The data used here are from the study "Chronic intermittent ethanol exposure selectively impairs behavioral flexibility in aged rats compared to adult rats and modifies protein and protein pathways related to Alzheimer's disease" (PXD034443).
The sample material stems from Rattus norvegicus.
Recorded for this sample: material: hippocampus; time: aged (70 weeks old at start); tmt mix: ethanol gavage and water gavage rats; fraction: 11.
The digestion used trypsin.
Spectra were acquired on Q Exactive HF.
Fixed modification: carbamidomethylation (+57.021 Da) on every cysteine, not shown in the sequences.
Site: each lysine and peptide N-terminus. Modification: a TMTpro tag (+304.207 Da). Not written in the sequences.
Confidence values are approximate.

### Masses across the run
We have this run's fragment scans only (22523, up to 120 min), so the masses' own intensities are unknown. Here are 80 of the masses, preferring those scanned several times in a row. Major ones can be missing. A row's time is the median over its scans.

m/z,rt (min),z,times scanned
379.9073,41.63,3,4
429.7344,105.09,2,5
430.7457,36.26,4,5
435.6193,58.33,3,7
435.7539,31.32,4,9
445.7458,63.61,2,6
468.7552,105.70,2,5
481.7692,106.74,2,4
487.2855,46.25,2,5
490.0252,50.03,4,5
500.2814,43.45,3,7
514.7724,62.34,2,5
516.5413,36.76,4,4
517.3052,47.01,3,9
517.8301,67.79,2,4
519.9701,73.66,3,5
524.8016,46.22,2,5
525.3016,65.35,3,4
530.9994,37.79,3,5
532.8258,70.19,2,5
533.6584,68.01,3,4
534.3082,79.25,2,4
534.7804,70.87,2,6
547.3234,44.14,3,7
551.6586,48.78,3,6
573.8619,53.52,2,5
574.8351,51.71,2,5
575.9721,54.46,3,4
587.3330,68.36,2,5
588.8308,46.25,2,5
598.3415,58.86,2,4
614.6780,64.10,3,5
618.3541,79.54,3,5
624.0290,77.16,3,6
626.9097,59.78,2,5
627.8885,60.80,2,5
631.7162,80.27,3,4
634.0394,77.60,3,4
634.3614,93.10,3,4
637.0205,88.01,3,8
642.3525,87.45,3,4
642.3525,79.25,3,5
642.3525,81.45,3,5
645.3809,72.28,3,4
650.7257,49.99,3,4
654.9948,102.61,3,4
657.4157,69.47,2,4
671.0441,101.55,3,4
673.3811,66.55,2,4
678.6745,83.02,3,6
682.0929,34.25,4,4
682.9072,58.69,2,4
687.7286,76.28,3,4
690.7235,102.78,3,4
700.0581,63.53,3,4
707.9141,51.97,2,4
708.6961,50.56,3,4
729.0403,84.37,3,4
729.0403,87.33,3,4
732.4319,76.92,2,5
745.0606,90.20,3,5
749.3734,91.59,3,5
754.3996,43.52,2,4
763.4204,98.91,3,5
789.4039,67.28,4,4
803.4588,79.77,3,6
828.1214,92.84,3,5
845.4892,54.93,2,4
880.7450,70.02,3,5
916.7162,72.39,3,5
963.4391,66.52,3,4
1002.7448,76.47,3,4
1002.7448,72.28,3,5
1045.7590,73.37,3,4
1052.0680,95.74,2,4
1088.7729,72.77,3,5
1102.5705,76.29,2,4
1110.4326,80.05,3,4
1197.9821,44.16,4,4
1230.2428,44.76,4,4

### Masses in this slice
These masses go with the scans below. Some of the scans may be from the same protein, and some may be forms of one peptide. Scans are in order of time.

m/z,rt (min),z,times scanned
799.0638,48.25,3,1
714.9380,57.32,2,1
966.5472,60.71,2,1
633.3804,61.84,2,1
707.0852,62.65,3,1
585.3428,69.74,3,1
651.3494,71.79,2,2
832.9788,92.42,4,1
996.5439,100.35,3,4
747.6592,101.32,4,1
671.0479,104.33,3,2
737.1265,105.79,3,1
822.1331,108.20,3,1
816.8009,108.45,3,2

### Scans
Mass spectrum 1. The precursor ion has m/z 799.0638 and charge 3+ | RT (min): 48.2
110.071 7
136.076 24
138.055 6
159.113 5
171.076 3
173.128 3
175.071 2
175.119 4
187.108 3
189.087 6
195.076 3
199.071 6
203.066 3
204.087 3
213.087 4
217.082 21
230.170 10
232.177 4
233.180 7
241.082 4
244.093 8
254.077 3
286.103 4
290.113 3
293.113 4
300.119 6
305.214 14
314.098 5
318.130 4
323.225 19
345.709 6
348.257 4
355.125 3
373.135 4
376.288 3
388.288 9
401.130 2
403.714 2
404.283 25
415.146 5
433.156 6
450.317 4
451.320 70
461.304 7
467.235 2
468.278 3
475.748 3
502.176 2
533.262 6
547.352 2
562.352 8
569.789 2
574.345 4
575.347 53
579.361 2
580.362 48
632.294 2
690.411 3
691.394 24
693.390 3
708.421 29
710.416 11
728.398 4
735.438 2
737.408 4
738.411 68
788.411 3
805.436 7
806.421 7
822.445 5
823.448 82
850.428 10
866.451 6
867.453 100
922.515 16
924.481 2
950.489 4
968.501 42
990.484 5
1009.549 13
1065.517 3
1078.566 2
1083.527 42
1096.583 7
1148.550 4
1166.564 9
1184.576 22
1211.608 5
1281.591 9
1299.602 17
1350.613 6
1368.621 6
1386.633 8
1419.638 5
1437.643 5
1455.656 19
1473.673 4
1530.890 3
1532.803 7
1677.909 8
Match: VGNYETDTN(deam)SSVDQEK
Match probability: 99%
Alternative assignments: none
Protein: EH domain binding protein 1 (Ehbp1, F1LVX2)
Fragment ions: Imm-Y at 136.076 | SV-CO internal at 159.113 | SS internal at 175.071 | SV internal at 187.108 | TD-CO internal at 189.087 | TD-H2O internal at 199.071 | N(deam)S internal at 203.066 | TD internal at 217.082 | DQ internal at 244.093 | YE internal at 293.113 | TDT-H2O internal at 300.119 | cleaved tag at 305.214 | TDT internal at 318.130 | y3-H2O 2+ at 345.709 | DQE-H2O internal at 355.125 | DQE internal at 373.135 | a1 at 376.288 | y4-NH3 2+ at 403.714 | b1 at 404.283 | TDTN(deam) internal at 433.156 | y1 at 451.320 | b2 at 461.304 | a3 at 547.352 | y2-H2O at 562.352 | b3 at 575.347 | y2 at 580.362 | y3-H2O at 690.411 | y3-NH3 at 691.394 | y3 at 708.421 | a4 at 710.416 | b4 at 738.411 | y4-H2O at 805.436 | y4-NH3 at 806.421 | y4 at 823.448 | b5-NH3 at 850.428 | b5 at 867.453 | y5 at 922.515 | b6-H2O at 950.489 | b6 at 968.501 | y6 at 1009.549 | b7-H2O at 1065.517 | y7-H2O at 1078.566 | b7 at 1083.527 | y7 at 1096.583 | b8-H2O at 1166.564 | b8 at 1184.576 | y8 at 1211.608 | b9-H2O at 1281.591 | b9 at 1299.602 | b10-H2O at 1368.621 | b10 at 1386.633 | b11-H2O at 1455.656 | b11 at 1473.673

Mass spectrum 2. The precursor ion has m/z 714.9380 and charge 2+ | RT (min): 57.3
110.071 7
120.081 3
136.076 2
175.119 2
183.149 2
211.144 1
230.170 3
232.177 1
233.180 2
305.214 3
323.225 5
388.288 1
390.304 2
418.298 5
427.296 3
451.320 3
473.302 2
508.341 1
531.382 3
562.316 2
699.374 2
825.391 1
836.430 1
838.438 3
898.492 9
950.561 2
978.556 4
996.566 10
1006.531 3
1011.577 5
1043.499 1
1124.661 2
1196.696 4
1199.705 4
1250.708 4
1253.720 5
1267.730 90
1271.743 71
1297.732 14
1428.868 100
Match: IIPGAAEK plus a sodium ion in place of a proton (+21.982 Da), site not determined
Match probability: 20%
Alternative assignments: LLSQTMK [10%]; something else [70%]
More than one peptide fits the precursor and some of the fragments.
Protein: Septin-2 (Septin2, Q91Y81), if the peptide is right
Fragment ions for the leading candidate: cleaved tag at 305.214 | a1 at 390.304 | b1 at 418.298 | y1 at 451.320 | b2 at 531.382 | y6 at 898.492 | a7 at 950.561 | b7 at 978.556 | y7 at 1011.577 | precursor at 1428.868

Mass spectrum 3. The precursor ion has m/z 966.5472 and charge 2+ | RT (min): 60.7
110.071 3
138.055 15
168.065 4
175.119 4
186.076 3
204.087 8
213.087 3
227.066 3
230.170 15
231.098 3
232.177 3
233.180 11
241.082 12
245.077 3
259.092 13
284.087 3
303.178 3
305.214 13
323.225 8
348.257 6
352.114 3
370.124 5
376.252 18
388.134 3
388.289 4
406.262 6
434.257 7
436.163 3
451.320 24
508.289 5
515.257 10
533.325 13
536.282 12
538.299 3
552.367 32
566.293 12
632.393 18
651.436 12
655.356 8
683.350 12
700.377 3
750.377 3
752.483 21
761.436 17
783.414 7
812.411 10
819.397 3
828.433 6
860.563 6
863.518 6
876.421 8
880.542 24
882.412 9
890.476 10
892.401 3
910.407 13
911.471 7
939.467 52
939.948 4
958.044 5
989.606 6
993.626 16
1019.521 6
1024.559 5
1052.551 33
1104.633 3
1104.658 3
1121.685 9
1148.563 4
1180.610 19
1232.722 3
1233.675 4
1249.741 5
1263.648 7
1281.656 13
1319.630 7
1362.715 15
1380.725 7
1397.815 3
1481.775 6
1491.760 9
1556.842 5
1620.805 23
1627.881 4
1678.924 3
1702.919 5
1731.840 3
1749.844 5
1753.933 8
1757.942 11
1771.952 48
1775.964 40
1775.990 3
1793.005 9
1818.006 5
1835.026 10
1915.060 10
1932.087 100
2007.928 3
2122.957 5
Match: ACFQQIQTVTK
Match probability: 99%
Alternative assignments: none
Protein: Excitatory amino acid transporter 2 (Slc1a2, P31596)
Fragment ions: cleaved tag at 305.214 | a1 at 348.257 | b1 at 376.252 | CFQ internal at 436.163 | y1 at 451.320 | a2 at 508.289 | b2 at 536.282 | y2 at 552.367 | y3 at 651.436 | a3 at 655.356 | b3 at 683.350 | y4 at 752.483 | y5-NH3 at 863.518 | y5 at 880.542 | a5 at 911.471 | b5 at 939.467 | y6 at 993.626 | a6 at 1024.559 | b6 at 1052.551 | y7-NH3 at 1104.658 | y7 at 1121.685 | b7 at 1180.610 | y8-NH3 at 1232.722 | y8 at 1249.741 | b8-H2O at 1263.648 | b8 at 1281.656 | b9-H2O at 1362.715 | b9 at 1380.725 | b10 at 1481.775 | y10 at 1556.842 | precursor at 1932.087

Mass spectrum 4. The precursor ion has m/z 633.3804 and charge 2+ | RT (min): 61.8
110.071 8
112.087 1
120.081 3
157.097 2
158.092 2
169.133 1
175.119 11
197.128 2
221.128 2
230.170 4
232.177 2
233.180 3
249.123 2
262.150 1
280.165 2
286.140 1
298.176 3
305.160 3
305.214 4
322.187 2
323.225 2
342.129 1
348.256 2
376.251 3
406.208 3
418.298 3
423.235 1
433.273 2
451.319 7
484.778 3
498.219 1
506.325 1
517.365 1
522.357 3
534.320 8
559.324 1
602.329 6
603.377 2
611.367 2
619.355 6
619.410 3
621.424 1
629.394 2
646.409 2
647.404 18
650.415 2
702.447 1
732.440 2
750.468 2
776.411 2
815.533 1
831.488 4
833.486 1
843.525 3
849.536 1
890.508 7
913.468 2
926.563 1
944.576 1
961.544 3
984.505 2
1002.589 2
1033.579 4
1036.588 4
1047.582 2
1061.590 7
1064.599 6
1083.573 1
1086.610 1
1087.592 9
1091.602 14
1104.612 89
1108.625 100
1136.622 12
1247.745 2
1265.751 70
Match: AGTLPVTFR
Match probability: 99%
Alternative assignments: none
Protein: Excitatory amino acid transporter 2 (Slc1a2, P31596)
Fragment ions: Imm-R-NH3 at 112.087 | Imm-F at 120.081 | y1-NH3 at 158.092 | y1 at 175.119 | y2-NH3 at 305.160 | cleaved tag at 305.214 | y2 at 322.187 | a1 at 348.256 | b1 at 376.251 | y3-NH3 at 406.208 | y3 at 423.235 | b2 at 433.273 | a3 at 506.325 | b3 at 534.320 | y5-NH3 at 602.329 | y5 at 619.355 | a4 at 619.410 | b4-H2O at 629.394 | b4 at 647.404 | y6 at 732.440 | a6 at 815.533 | y7 at 833.486 | b6 at 843.525 | y8 at 890.508 | b7-H2O at 926.563 | b7 at 944.576 | precursor at 1265.751

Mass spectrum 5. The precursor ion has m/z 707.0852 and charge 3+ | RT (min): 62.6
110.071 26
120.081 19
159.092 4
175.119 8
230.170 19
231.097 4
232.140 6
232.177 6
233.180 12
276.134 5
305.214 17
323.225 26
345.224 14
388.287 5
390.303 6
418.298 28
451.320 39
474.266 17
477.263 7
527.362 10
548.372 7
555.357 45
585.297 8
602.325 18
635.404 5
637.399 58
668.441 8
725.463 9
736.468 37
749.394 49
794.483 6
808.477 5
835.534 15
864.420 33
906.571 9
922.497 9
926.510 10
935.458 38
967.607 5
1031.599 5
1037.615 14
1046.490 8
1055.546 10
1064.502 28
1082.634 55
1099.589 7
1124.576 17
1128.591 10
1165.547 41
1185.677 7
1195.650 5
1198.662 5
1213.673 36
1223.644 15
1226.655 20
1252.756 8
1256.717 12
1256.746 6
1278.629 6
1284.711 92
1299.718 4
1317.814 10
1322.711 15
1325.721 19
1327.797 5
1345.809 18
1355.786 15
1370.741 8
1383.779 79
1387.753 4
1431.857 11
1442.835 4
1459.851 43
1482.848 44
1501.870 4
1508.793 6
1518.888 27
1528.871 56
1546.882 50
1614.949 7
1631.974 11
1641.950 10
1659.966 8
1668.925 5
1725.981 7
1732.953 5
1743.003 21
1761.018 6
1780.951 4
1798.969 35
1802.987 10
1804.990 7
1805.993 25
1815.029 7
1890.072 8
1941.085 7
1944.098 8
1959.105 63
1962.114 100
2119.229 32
Match: TKEDMAVVWK
Match probability: 99%
Alternative assignments: none
Protein: KN motif and ankyrin repeat domains 4 (Kank4, D4A6X3)
Fragment ions: Imm-W at 159.092 | cleaved tag at 305.214 | y1 at 451.320 | y2 at 637.399 | y3 at 736.468 | y4 at 835.534 | y5 at 906.571 | b3 at 967.607 | y6 at 1037.615 | b4 at 1082.634 | a5 at 1185.677 | b5 at 1213.673 | a6 at 1256.717 | b6 at 1284.711 | a7 at 1355.786 | b7 at 1383.779 | b8 at 1482.848 | b9 at 1668.925 | precursor at 2119.229

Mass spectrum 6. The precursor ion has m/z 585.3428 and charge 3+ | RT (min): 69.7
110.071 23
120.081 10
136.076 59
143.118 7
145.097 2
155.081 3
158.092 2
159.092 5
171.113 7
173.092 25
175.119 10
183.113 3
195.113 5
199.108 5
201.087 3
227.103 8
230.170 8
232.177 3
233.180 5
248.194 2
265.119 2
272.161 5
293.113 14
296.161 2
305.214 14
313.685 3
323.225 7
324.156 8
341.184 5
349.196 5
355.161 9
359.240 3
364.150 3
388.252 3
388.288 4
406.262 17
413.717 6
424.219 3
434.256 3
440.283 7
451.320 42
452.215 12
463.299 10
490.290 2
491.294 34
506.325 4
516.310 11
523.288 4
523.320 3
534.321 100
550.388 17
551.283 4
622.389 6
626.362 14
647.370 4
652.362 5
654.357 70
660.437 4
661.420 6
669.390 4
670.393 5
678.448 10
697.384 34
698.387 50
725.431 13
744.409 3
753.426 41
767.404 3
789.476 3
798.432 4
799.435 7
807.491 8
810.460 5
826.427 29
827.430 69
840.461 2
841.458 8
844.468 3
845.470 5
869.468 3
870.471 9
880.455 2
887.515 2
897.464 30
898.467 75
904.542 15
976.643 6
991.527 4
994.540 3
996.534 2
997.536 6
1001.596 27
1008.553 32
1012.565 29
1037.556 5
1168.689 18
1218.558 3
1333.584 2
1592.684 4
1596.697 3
Match: WYVPPEQVK
Match probability: 99%
Alternative assignments: none
Protein: ArfGAP with FG repeats 2 (Agfg2, A0A8I6GAX8)
Fragment ions: Imm-Y at 136.076 | Imm-W at 159.092 | cleaved tag at 305.214 | PPE internal at 324.156 | PEQ internal at 355.161 | y1 at 451.320 | PPEQ internal at 452.215 | a1 at 463.299 | b1 at 491.294 | y2 at 550.388 | PPEQV internal at 551.283 | a2 at 626.362 | b2 at 654.357 | y3-H2O at 660.437 | y3-NH3 at 661.420 | y3 at 678.448 | a3 at 725.431 | b3 at 753.426 | y4-H2O at 789.476 | y4 at 807.491 | y5-NH3 at 887.515 | y5 at 904.542 | y6 at 1001.596

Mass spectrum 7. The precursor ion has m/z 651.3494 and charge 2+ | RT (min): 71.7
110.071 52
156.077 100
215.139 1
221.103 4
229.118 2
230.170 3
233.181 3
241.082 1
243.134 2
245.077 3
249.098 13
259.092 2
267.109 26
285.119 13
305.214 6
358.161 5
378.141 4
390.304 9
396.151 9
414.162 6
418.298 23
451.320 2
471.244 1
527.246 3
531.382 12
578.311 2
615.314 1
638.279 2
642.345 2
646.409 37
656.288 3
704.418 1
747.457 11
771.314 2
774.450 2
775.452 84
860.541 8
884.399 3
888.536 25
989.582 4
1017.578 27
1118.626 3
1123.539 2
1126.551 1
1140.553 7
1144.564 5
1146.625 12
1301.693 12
Match: ILDEIEEH
Match probability: 99%
Alternative assignments: none
Protein: Septin-2 (Septin2, Q91Y81)
Fragment ions: Imm-H at 110.071 | y1 at 156.077 | EI-CO internal at 215.139 | LD internal at 229.118 | EE-H2O internal at 241.082 | EI internal at 243.134 | DE internal at 245.077 | EE internal at 259.092 | y2-H2O at 267.109 | y2 at 285.119 | cleaved tag at 305.214 | LDE internal at 358.161 | a1 at 390.304 | y3-H2O at 396.151 | y3 at 414.162 | b1 at 418.298 | LDEI internal at 471.244 | y4 at 527.246 | b2 at 531.382 | y5-H2O at 638.279 | precursor-H2O 2+ at 642.345 | b3 at 646.409 | y5 at 656.288 | a4 at 747.457 | y6 at 771.314 | b4 at 775.452 | a5 at 860.541 | y7 at 884.399 | b5 at 888.536 | a6 at 989.582 | b6 at 1017.578 | a7 at 1118.626 | b7 at 1146.625 | precursor at 1301.693

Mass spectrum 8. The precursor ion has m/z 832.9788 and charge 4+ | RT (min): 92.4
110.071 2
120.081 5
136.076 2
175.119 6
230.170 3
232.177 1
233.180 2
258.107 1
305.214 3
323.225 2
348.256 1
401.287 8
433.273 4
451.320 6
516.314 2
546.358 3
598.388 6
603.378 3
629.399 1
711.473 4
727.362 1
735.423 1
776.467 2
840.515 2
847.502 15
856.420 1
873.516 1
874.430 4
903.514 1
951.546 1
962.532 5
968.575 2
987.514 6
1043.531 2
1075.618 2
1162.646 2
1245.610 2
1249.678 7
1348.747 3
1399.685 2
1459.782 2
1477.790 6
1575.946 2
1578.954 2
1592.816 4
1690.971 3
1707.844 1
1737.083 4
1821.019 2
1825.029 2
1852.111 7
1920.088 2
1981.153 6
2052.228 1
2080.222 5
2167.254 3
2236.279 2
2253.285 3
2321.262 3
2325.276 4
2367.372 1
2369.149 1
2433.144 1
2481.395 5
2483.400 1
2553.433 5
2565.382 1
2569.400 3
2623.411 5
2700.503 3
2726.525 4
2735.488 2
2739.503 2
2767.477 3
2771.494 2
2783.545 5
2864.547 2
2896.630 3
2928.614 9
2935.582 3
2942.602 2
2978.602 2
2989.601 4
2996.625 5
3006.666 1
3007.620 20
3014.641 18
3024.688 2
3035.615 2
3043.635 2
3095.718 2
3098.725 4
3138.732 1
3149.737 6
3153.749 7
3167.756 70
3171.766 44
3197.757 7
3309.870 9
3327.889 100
Match: QLGPGKKN(deam)DEVSSLDAFLDLIR
Match probability: 99%
Alternative assignments: none
Protein: Excitatory amino acid transporter 2 (Slc1a2, P31596)
Fragment ions: Imm-F at 120.081 | y1 at 175.119 | cleaved tag at 305.214 | y3 at 401.287 | b1 at 433.273 | y4 at 516.314 | b2 at 546.358 | b3 at 603.378 | y5 at 629.399 | y6 at 776.467 | y7 at 847.502 | y8 at 962.532 | y9 at 1075.618 | y10 at 1162.646 | y11 at 1249.678 | y12 at 1348.747 | y13-H2O at 1459.782 | y13 at 1477.790 | y14 at 1592.816 | y15 at 1707.844 | b8 at 1737.083 | b9 at 1852.111 | b10 at 1981.153 | a11 at 2052.228 | b11 at 2080.222 | b12 at 2167.254 | b13-H2O at 2236.279 | b14 at 2367.372 | b16 at 2553.433 | b17 at 2700.503 | y19 at 2726.525 | y20 at 2783.545 | y21 at 2896.630 | b19 at 2928.614 | b20-NH3 at 3024.688

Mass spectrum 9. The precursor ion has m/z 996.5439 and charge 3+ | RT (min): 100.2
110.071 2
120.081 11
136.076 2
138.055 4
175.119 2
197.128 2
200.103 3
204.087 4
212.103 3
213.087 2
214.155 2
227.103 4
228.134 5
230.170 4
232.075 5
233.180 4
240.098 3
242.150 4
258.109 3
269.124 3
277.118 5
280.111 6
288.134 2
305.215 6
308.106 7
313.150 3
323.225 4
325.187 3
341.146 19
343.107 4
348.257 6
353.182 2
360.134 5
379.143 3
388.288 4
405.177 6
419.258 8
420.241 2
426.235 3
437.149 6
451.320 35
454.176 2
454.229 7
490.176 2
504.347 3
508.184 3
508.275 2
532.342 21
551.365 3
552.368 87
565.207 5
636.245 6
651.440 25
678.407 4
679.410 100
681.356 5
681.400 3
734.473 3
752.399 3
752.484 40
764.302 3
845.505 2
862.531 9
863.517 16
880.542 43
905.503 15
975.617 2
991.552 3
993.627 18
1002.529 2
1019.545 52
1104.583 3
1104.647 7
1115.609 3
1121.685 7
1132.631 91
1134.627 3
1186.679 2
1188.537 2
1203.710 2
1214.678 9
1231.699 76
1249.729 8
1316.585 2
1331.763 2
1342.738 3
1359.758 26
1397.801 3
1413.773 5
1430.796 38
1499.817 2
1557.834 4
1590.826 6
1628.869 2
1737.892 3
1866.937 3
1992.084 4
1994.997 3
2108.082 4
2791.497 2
Relative to scan 3, this peptide measures about 1055.53 Da heavier. Recurring here: scan 3's y1, y2, y3, y4, y5, y6 and y7. Moved by the same mass: that scan's b5 to 1994.997 (b14 here), b6 to 2108.082 (b15 here).
Match: NLFPENLVQACFQ(deam)QIQTVTK
Match probability: 95%
Alternative assignments: none
Protein: Excitatory amino acid transporter 2 (Slc1a2, P31596)
Fragment ions: Imm-F at 120.081 | QA internal at 200.103 | QI-CO internal at 214.155 | PE internal at 227.103 | NL internal at 228.134 | AC internal at 232.075 | QI internal at 242.150 | Q(deam)Q internal at 258.109 | FQ(deam) internal at 277.118 | CF-CO internal at 280.111 | cleaved tag at 305.215 | CF internal at 308.106 | PEN internal at 341.146 | QAC internal at 360.134 | ACF internal at 379.143 | FQ(deam)Q internal at 405.177 | b1 at 419.258 | CFQ(deam) internal at 437.149 | y1 at 451.320 | PENL internal at 454.229 | a2 at 504.347 | ACFQ(deam) internal at 508.184 | b2 at 532.342 | y2 at 552.368 | CFQ(deam)Q internal at 565.207 | y3 at 651.440 | b3 at 679.410 | PENLVQ internal at 681.356 | y4-H2O at 734.473 | y4 at 752.484 | y5-H2O at 862.531 | y5-NH3 at 863.517 | y5 at 880.542 | b5 at 905.503 | y6-H2O at 975.617 | a6 at 991.552 | y6 at 993.627 | b6-NH3 at 1002.529 | b6 at 1019.545 | b7-NH3 at 1115.609 | y7 at 1121.685 | b7 at 1132.631 | a8 at 1203.710 | b8-NH3 at 1214.678 | b8 at 1231.699 | a9 at 1331.763 | b9-NH3 at 1342.738 | b9 at 1359.758 | y9 at 1397.801 | b10-NH3 at 1413.773 | b10 at 1430.796 | y10 at 1557.834 | b11 at 1590.826 | y11 at 1628.869 | b12 at 1737.892 | b13 at 1866.937 | b14 at 1994.997 | b15 at 2108.082

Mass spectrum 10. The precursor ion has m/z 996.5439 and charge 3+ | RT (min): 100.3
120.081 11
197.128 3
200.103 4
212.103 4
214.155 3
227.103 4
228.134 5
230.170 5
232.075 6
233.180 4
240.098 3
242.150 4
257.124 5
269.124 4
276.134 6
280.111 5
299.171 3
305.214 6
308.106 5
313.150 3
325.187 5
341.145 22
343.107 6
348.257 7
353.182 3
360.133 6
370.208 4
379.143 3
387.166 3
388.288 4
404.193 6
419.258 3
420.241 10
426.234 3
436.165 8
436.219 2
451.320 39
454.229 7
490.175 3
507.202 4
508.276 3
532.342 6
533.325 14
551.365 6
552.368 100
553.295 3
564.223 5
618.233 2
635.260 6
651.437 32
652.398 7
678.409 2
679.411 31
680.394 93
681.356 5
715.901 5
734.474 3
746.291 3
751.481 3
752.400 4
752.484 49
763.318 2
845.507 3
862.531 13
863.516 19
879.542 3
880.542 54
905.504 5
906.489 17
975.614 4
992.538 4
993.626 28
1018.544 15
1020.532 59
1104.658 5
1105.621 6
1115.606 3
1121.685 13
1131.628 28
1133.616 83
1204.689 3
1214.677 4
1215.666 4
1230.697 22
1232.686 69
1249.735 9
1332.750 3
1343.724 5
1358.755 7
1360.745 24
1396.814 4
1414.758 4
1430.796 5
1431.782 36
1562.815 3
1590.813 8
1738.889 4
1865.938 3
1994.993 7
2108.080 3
The same precursor as scan 9 and at about the same time. A modification may sit on another residue here, which would move the fragments between the two sites. The peaks in common include that scan's b15, y1, y2, y3, y4, y5, y6 and y7.
Match: N(deam)LFPENLVQACFQQIQTVTK
Match probability: 95%
Alternative assignments: none
Protein: Excitatory amino acid transporter 2 (Slc1a2, P31596)
Fragment ions: Imm-F at 120.081 | QA internal at 200.103 | QI-CO internal at 214.155 | PE internal at 227.103 | NL internal at 228.134 | AC internal at 232.075 | QI internal at 242.150 | QQ internal at 257.124 | FQ internal at 276.134 | CF-CO internal at 280.111 | VQA internal at 299.171 | cleaved tag at 305.214 | CF internal at 308.106 | PEN internal at 341.145 | QAC internal at 360.133 | QQI internal at 370.208 | ACF internal at 379.143 | FQQ internal at 404.193 | b1 at 420.241 | CFQ internal at 436.165 | y1 at 451.320 | PENL internal at 454.229 | QACF internal at 507.202 | b2 at 533.325 | y2 at 552.368 | PENLV internal at 553.295 | CFQQ internal at 564.223 | y3 at 651.437 | a3 at 652.398 | b3 at 680.394 | PENLVQ internal at 681.356 | y4-H2O at 734.474 | y4 at 752.484 | y5-H2O at 862.531 | y5-NH3 at 863.516 | y5 at 880.542 | b5 at 906.489 | y6-H2O at 975.614 | a6 at 992.538 | y6 at 993.626 | b6 at 1020.532 | y7-NH3 at 1104.658 | a7 at 1105.621 | b7-H2O at 1115.606 | y7 at 1121.685 | b7 at 1133.616 | a8 at 1204.689 | b8-H2O at 1214.677 | b8-NH3 at 1215.666 | b8 at 1232.686 | y8 at 1249.735 | a9 at 1332.750 | b9-NH3 at 1343.724 | b9 at 1360.745 | y9 at 1396.814 | b10-NH3 at 1414.758 | b10 at 1431.782 | b12 at 1738.889 | b14 at 1994.993 | b15 at 2108.080

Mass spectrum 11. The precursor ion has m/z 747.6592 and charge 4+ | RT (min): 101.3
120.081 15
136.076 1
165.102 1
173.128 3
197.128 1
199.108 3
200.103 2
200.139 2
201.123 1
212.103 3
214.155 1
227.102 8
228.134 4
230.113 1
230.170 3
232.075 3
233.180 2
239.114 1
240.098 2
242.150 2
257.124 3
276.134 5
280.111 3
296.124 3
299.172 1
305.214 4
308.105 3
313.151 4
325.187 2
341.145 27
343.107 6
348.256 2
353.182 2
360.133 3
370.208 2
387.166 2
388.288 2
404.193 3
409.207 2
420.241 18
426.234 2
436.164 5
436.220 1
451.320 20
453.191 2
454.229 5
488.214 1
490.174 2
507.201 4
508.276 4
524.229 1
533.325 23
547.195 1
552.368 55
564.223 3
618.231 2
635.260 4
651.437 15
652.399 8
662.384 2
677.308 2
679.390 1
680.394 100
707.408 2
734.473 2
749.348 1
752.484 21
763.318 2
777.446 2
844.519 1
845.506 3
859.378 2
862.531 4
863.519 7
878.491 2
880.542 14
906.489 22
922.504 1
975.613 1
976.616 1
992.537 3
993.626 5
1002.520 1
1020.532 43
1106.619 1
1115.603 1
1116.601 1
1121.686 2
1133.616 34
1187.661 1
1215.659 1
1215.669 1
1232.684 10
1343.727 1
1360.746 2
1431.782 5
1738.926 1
Same neutral mass as scan 9, in a different charge state. A modification may sit on another residue here, which would move the fragments between the two sites. The peaks in common include scan 9's y1, y2, y3, y4, y5, y6 and y7.
Match: N(deam)LFPENLVQACFQQIQTVTK
Match probability: 99%
Alternative assignments: none
Protein: Excitatory amino acid transporter 2 (Slc1a2, P31596)
Fragment ions: Imm-F at 120.081 | TV-CO internal at 173.128 | PE-CO internal at 199.108 | QA internal at 200.103 | NL-CO internal at 200.139 | TV internal at 201.123 | QT-H2O internal at 212.103 | QI-CO internal at 214.155 | PE internal at 227.102 | NL internal at 228.134 | QT internal at 230.113 | AC internal at 232.075 | QI internal at 242.150 | QQ internal at 257.124 | FQ internal at 276.134 | CF-CO internal at 280.111 | VQA internal at 299.172 | cleaved tag at 305.214 | CF internal at 308.105 | PEN internal at 341.145 | QAC internal at 360.133 | QQI internal at 370.208 | FQQ internal at 404.193 | b1 at 420.241 | CFQ internal at 436.164 | y1 at 451.320 | PENL internal at 454.229 | FPEN internal at 488.214 | QACF internal at 507.201 | b2 at 533.325 | y2 at 552.368 | CFQQ internal at 564.223 | y3 at 651.437 | a3 at 652.399 | b3-H2O at 662.384 | b3 at 680.394 | y4-H2O at 734.473 | y4 at 752.484 | b4 at 777.446 | y5-H2O at 862.531 | y5-NH3 at 863.519 | a5 at 878.491 | y5 at 880.542 | b5 at 906.489 | y6-H2O at 975.613 | y6-H2O isotope at 976.616 | a6 at 992.537 | y6 at 993.626 | b6-H2O at 1002.520 | b6 at 1020.532 | b7-H2O at 1115.603 | b7-H2O isotope at 1116.601 | y7 at 1121.686 | b7 at 1133.616 | b8-NH3 at 1215.659 | b8 at 1232.684 | b9-NH3 at 1343.727 | b9 at 1360.746 | b10 at 1431.782 | y12-NH3 at 1738.926

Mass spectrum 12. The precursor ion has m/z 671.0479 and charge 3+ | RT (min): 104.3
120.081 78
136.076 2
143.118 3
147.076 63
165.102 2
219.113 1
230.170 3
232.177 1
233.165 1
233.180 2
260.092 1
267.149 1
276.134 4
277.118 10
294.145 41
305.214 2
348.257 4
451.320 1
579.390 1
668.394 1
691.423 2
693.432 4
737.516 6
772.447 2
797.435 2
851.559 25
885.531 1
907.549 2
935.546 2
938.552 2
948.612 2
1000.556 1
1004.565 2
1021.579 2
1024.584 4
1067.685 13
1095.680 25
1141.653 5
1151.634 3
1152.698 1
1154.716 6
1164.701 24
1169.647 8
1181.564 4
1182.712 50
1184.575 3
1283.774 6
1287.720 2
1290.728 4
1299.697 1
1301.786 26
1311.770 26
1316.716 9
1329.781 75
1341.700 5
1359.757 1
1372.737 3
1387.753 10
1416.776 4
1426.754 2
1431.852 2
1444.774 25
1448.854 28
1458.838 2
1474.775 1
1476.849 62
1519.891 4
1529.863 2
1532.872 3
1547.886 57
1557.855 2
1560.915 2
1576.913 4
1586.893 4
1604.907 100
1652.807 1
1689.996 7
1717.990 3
Match: KNPFSFFAGIFQ
Match probability: 99%
Alternative assignments: none
Protein: Excitatory amino acid transporter 2 (Slc1a2, P31596)
Fragment ions: Imm-F at 120.081 | y1 at 147.076 | FA internal at 219.113 | y2-H2O at 276.134 | y2-NH3 at 277.118 | y2 at 294.145 | cleaved tag at 305.214 | b1 at 737.516 | b2 at 851.559 | b3 at 948.612 | a4 at 1067.685 | b4 at 1095.680 | a5 at 1154.716 | b5-H2O at 1164.701 | b5 at 1182.712 | a6 at 1301.786 | b6-H2O at 1311.770 | b6 at 1329.781 | a7 at 1448.854 | b7-H2O at 1458.838 | b7 at 1476.849 | a8 at 1519.891 | b8-H2O at 1529.863 | b8 at 1547.886 | a9 at 1576.913 | b9-H2O at 1586.893 | b9 at 1604.907 | a10 at 1689.996 | b10 at 1717.990

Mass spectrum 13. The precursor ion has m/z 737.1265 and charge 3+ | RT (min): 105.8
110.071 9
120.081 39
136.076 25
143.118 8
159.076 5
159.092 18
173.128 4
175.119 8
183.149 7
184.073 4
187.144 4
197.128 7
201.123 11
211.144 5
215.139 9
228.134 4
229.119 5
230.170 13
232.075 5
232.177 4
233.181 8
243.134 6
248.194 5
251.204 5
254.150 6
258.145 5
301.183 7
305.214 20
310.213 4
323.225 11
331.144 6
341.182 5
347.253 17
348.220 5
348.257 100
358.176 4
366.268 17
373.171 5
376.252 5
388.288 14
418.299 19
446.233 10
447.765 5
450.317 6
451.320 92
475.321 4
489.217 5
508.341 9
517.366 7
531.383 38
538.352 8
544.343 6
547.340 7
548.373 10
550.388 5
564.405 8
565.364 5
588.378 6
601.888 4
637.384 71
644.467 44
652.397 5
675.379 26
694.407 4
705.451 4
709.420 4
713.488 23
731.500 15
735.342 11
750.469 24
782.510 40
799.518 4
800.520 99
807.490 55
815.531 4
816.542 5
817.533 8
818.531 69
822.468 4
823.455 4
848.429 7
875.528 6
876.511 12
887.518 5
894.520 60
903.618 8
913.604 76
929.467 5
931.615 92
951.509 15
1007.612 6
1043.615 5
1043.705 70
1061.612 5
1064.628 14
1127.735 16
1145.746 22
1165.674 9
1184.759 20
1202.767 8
Match: LIISSLITGLSGLDAK
Match probability: 99%
Alternative assignments: none
Protein: Excitatory amino acid transporter 2 (Slc1a2, P31596)
Fragment ions: TG internal at 159.076 | IS-CO internal at 173.128 | IT-CO internal at 187.144 | IT-H2O internal at 197.128 | IS internal at 201.123 | IT internal at 215.139 | LD internal at 229.119 | GLS internal at 258.145 | cleaved tag at 305.214 | SGLD internal at 373.171 | b1 at 418.299 | y6 2+ at 447.765 | y1 at 451.320 | b2 at 531.383 | y3 at 637.384 | b3 at 644.467 | b4-H2O at 713.488 | b4 at 731.500 | y4 at 750.469 | b5-H2O at 800.520 | y5 at 807.490 | b5 at 818.531 | y6-H2O at 876.511 | y6 at 894.520 | a6 at 903.618 | b6-H2O at 913.604 | b6 at 931.615 | y7 at 1007.612 | y8 at 1064.628 | b8-H2O at 1127.735 | b8 at 1145.746 | y9 at 1165.674 | b9-H2O at 1184.759 | b9 at 1202.767

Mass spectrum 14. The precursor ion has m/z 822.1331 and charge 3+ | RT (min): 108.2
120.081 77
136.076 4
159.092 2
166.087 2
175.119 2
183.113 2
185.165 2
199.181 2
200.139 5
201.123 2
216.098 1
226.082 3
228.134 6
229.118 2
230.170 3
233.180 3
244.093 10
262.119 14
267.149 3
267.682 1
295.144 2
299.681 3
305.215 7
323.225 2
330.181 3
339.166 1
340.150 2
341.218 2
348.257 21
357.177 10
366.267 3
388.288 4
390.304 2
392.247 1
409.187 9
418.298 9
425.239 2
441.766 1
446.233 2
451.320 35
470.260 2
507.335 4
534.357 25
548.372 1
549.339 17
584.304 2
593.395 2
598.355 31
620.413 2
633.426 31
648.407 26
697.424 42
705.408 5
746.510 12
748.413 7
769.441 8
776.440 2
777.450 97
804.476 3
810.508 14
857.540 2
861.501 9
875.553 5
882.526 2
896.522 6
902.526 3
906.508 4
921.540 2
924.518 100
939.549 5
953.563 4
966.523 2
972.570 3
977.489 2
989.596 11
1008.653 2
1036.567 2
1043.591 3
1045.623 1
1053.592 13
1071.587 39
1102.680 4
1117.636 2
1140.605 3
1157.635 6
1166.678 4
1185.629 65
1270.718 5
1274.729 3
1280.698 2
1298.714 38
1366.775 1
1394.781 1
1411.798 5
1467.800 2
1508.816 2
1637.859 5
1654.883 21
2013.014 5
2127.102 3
Match: LMVEFFNILNEIVM(ox)K
Match probability: 99%
Alternative assignments: none
Protein: Excitatory amino acid transporter 2 (Slc1a2, P31596)
Fragment ions: Imm-F at 120.081 | NI-CO internal at 200.139 | VE-CO internal at 201.123 | NE-CO internal at 216.098 | NE-H2O internal at 226.082 | NI internal at 228.134 | VE internal at 229.118 | NE internal at 244.093 | FN internal at 262.119 | FF-CO internal at 267.149 | y2-CH4SO 2+ at 267.682 | FF internal at 295.144 | y2 2+ at 299.681 | cleaved tag at 305.215 | LNE-H2O internal at 339.166 | NIL internal at 341.218 | LNE internal at 357.177 | a1 at 390.304 | FFN internal at 409.187 | b1 at 418.298 | y1 at 451.320 | ILNE internal at 470.260 | y2-CH4SO at 534.357 | b2 at 549.339 | y2 at 598.355 | a3 at 620.413 | y3-CH4SO at 633.426 | b3 at 648.407 | y3 at 697.424 | y4-CH4SO at 746.510 | b4 at 777.450 | y4 at 810.508 | y5-CH4SO at 875.553 | a5 at 896.522 | b5-H2O at 906.508 | y5-H2O at 921.540 | b5 at 924.518 | y5 at 939.549 | y6-CH4SO at 989.596 | y6-NH3 at 1036.567 | a6 at 1043.591 | y6 at 1053.592 | b6 at 1071.587 | y7-CH4SO at 1102.680 | a7 at 1157.635 | y7 at 1166.678 | b7 at 1185.629 | a8 at 1270.718 | b8-H2O at 1280.698 | b8 at 1298.714 | b9-NH3 at 1394.781 | b9 at 1411.798 | b10-NH3 at 1508.816 | b11-NH3 at 1637.859 | b11 at 1654.883

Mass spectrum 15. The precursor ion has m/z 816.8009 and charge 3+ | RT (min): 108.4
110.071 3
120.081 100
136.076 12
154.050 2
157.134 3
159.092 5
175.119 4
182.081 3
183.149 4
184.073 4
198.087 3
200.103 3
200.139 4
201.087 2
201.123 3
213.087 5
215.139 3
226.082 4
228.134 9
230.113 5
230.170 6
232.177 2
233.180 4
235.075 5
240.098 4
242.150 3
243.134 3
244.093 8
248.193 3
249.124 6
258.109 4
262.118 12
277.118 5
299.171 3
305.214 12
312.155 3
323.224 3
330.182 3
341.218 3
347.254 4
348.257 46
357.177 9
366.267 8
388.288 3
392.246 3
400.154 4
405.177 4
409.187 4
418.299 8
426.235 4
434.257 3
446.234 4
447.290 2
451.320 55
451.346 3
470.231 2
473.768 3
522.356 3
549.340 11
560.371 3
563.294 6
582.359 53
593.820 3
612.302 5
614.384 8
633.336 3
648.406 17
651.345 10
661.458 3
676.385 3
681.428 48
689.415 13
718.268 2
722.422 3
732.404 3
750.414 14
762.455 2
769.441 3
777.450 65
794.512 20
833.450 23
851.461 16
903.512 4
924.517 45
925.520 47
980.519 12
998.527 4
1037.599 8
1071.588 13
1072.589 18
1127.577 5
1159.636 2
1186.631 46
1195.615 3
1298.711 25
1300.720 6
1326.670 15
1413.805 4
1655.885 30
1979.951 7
Against scan 14, the neutral mass is about 16.00 Da lighter. Shared peaks include scan 14's b1, b2, b3, b4, b5, b6, b8 and y1. Shifted by that mass: scan 14's y2 to 582.359, y3 to 681.428, y4 to 794.512, y6 to 1037.599.
Match: LMVEFFNILNEIVMK
Match probability: 99%
Alternative assignments: none
Protein: Excitatory amino acid transporter 2 (Slc1a2, P31596)
Fragment ions: Imm-F at 120.081 | NI-CO internal at 200.139 | EI-CO internal at 215.139 | NE-H2O internal at 226.082 | NI internal at 228.134 | EI internal at 243.134 | NE internal at 244.093 | EF-CO internal at 249.124 | FN internal at 262.118 | EF internal at 277.118 | cleaved tag at 305.214 | y3 2+ at 341.218 | LNE internal at 357.177 | FFN internal at 409.187 | b1 at 418.299 | y1 at 451.320 | b2 at 549.340 | y2 at 582.359 | b3 at 648.406 | y3 at 681.428 | b4 at 777.450 | y4 at 794.512 | b5 at 924.517 | b5 isotope at 925.520 | y6 at 1037.599 | b6 at 1071.588 | b8 at 1298.711

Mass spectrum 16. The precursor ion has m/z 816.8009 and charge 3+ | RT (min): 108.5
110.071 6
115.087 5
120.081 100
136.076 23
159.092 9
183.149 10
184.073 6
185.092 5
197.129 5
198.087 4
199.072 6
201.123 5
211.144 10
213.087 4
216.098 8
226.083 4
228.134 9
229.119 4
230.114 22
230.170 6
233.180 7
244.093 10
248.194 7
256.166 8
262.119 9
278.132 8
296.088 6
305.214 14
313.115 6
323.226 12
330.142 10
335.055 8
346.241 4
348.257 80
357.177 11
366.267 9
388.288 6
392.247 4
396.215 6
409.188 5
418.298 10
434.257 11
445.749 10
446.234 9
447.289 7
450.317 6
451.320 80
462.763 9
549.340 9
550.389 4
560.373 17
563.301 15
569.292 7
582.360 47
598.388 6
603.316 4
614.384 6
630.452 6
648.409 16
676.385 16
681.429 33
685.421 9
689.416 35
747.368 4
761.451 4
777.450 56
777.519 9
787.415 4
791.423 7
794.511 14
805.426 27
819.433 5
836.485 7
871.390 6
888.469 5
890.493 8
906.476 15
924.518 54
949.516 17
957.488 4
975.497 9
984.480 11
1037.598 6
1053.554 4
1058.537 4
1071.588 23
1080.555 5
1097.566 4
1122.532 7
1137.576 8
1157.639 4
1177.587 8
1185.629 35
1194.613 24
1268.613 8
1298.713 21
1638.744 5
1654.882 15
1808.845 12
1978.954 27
The same precursor as scan 15 and at about the same time. Shared peaks include that scan's b5, b6, b8, y1, y2, y3, y4 and y6.
Match: LMVEFFNILNEIVMK
Match probability: 99%
Alternative assignments: none
Protein: Excitatory amino acid transporter 2 (Slc1a2, P31596)
Fragment ions: Imm-F at 120.081 | VE-CO internal at 201.123 | NE-CO internal at 216.098 | NE-H2O internal at 226.083 | NI internal at 228.134 | VE internal at 229.119 | NE internal at 244.093 | FN internal at 262.119 | cleaved tag at 305.214 | LNE internal at 357.177 | FFN internal at 409.188 | b1 at 418.298 | y1 at 451.320 | b2 at 549.340 | y2 at 582.360 | b3 at 648.409 | y3 at 681.429 | b4 at 777.450 | y4 at 794.511 | y11 2+ at 836.485 | b5 at 924.518 | y6 at 1037.598 | b6 at 1071.588 | a7 at 1157.639 | b7 at 1185.629 | b8 at 1298.713 | b11 at 1654.882

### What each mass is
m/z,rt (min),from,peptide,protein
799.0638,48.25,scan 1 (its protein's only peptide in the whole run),VGNYETDTN(deam)SSVDQEK,Ehbp1 (rests on one peptide)
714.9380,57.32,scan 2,IIPGAAEK with a sodium ion in place of a proton (+21.982 Da) (unlocalised) (only a guess),"Septin2, if the peptide is right"
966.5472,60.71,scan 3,ACFQQIQTVTK,Slc1a2
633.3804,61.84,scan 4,AGTLPVTFR,Slc1a2
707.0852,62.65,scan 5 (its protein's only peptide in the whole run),TKEDMAVVWK,Kank4 (rests on one peptide)
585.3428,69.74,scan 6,WYVPPEQVK,Agfg2
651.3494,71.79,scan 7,ILDEIEEH,Septin2
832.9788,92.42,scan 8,QLGPGKKN(deam)DEVSSLDAFLDLIR,Slc1a2
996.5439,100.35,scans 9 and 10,NLFPENLVQACFQ(deam)QIQTVTK,Slc1a2
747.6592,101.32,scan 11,N(deam)LFPENLVQACFQQIQTVTK,Slc1a2
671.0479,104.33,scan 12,KNPFSFFAGIFQ,Slc1a2
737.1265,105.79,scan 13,LIISSLITGLSGLDAK,Slc1a2
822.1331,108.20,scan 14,LMVEFFNILNEIVM(ox)K,Slc1a2
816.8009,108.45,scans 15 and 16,LMVEFFNILNEIVMK,Slc1a2

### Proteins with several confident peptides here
- Scans 3, 4, 8, 9, 10, 11, 12, 13, 14, 15 and 16: 7 peptides of Excitatory amino acid transporter 2 (Slc1a2, P31596). These scans cover residues 96-111, 152-193, 264-278, 341-352 and 364-372 of its 573 residues.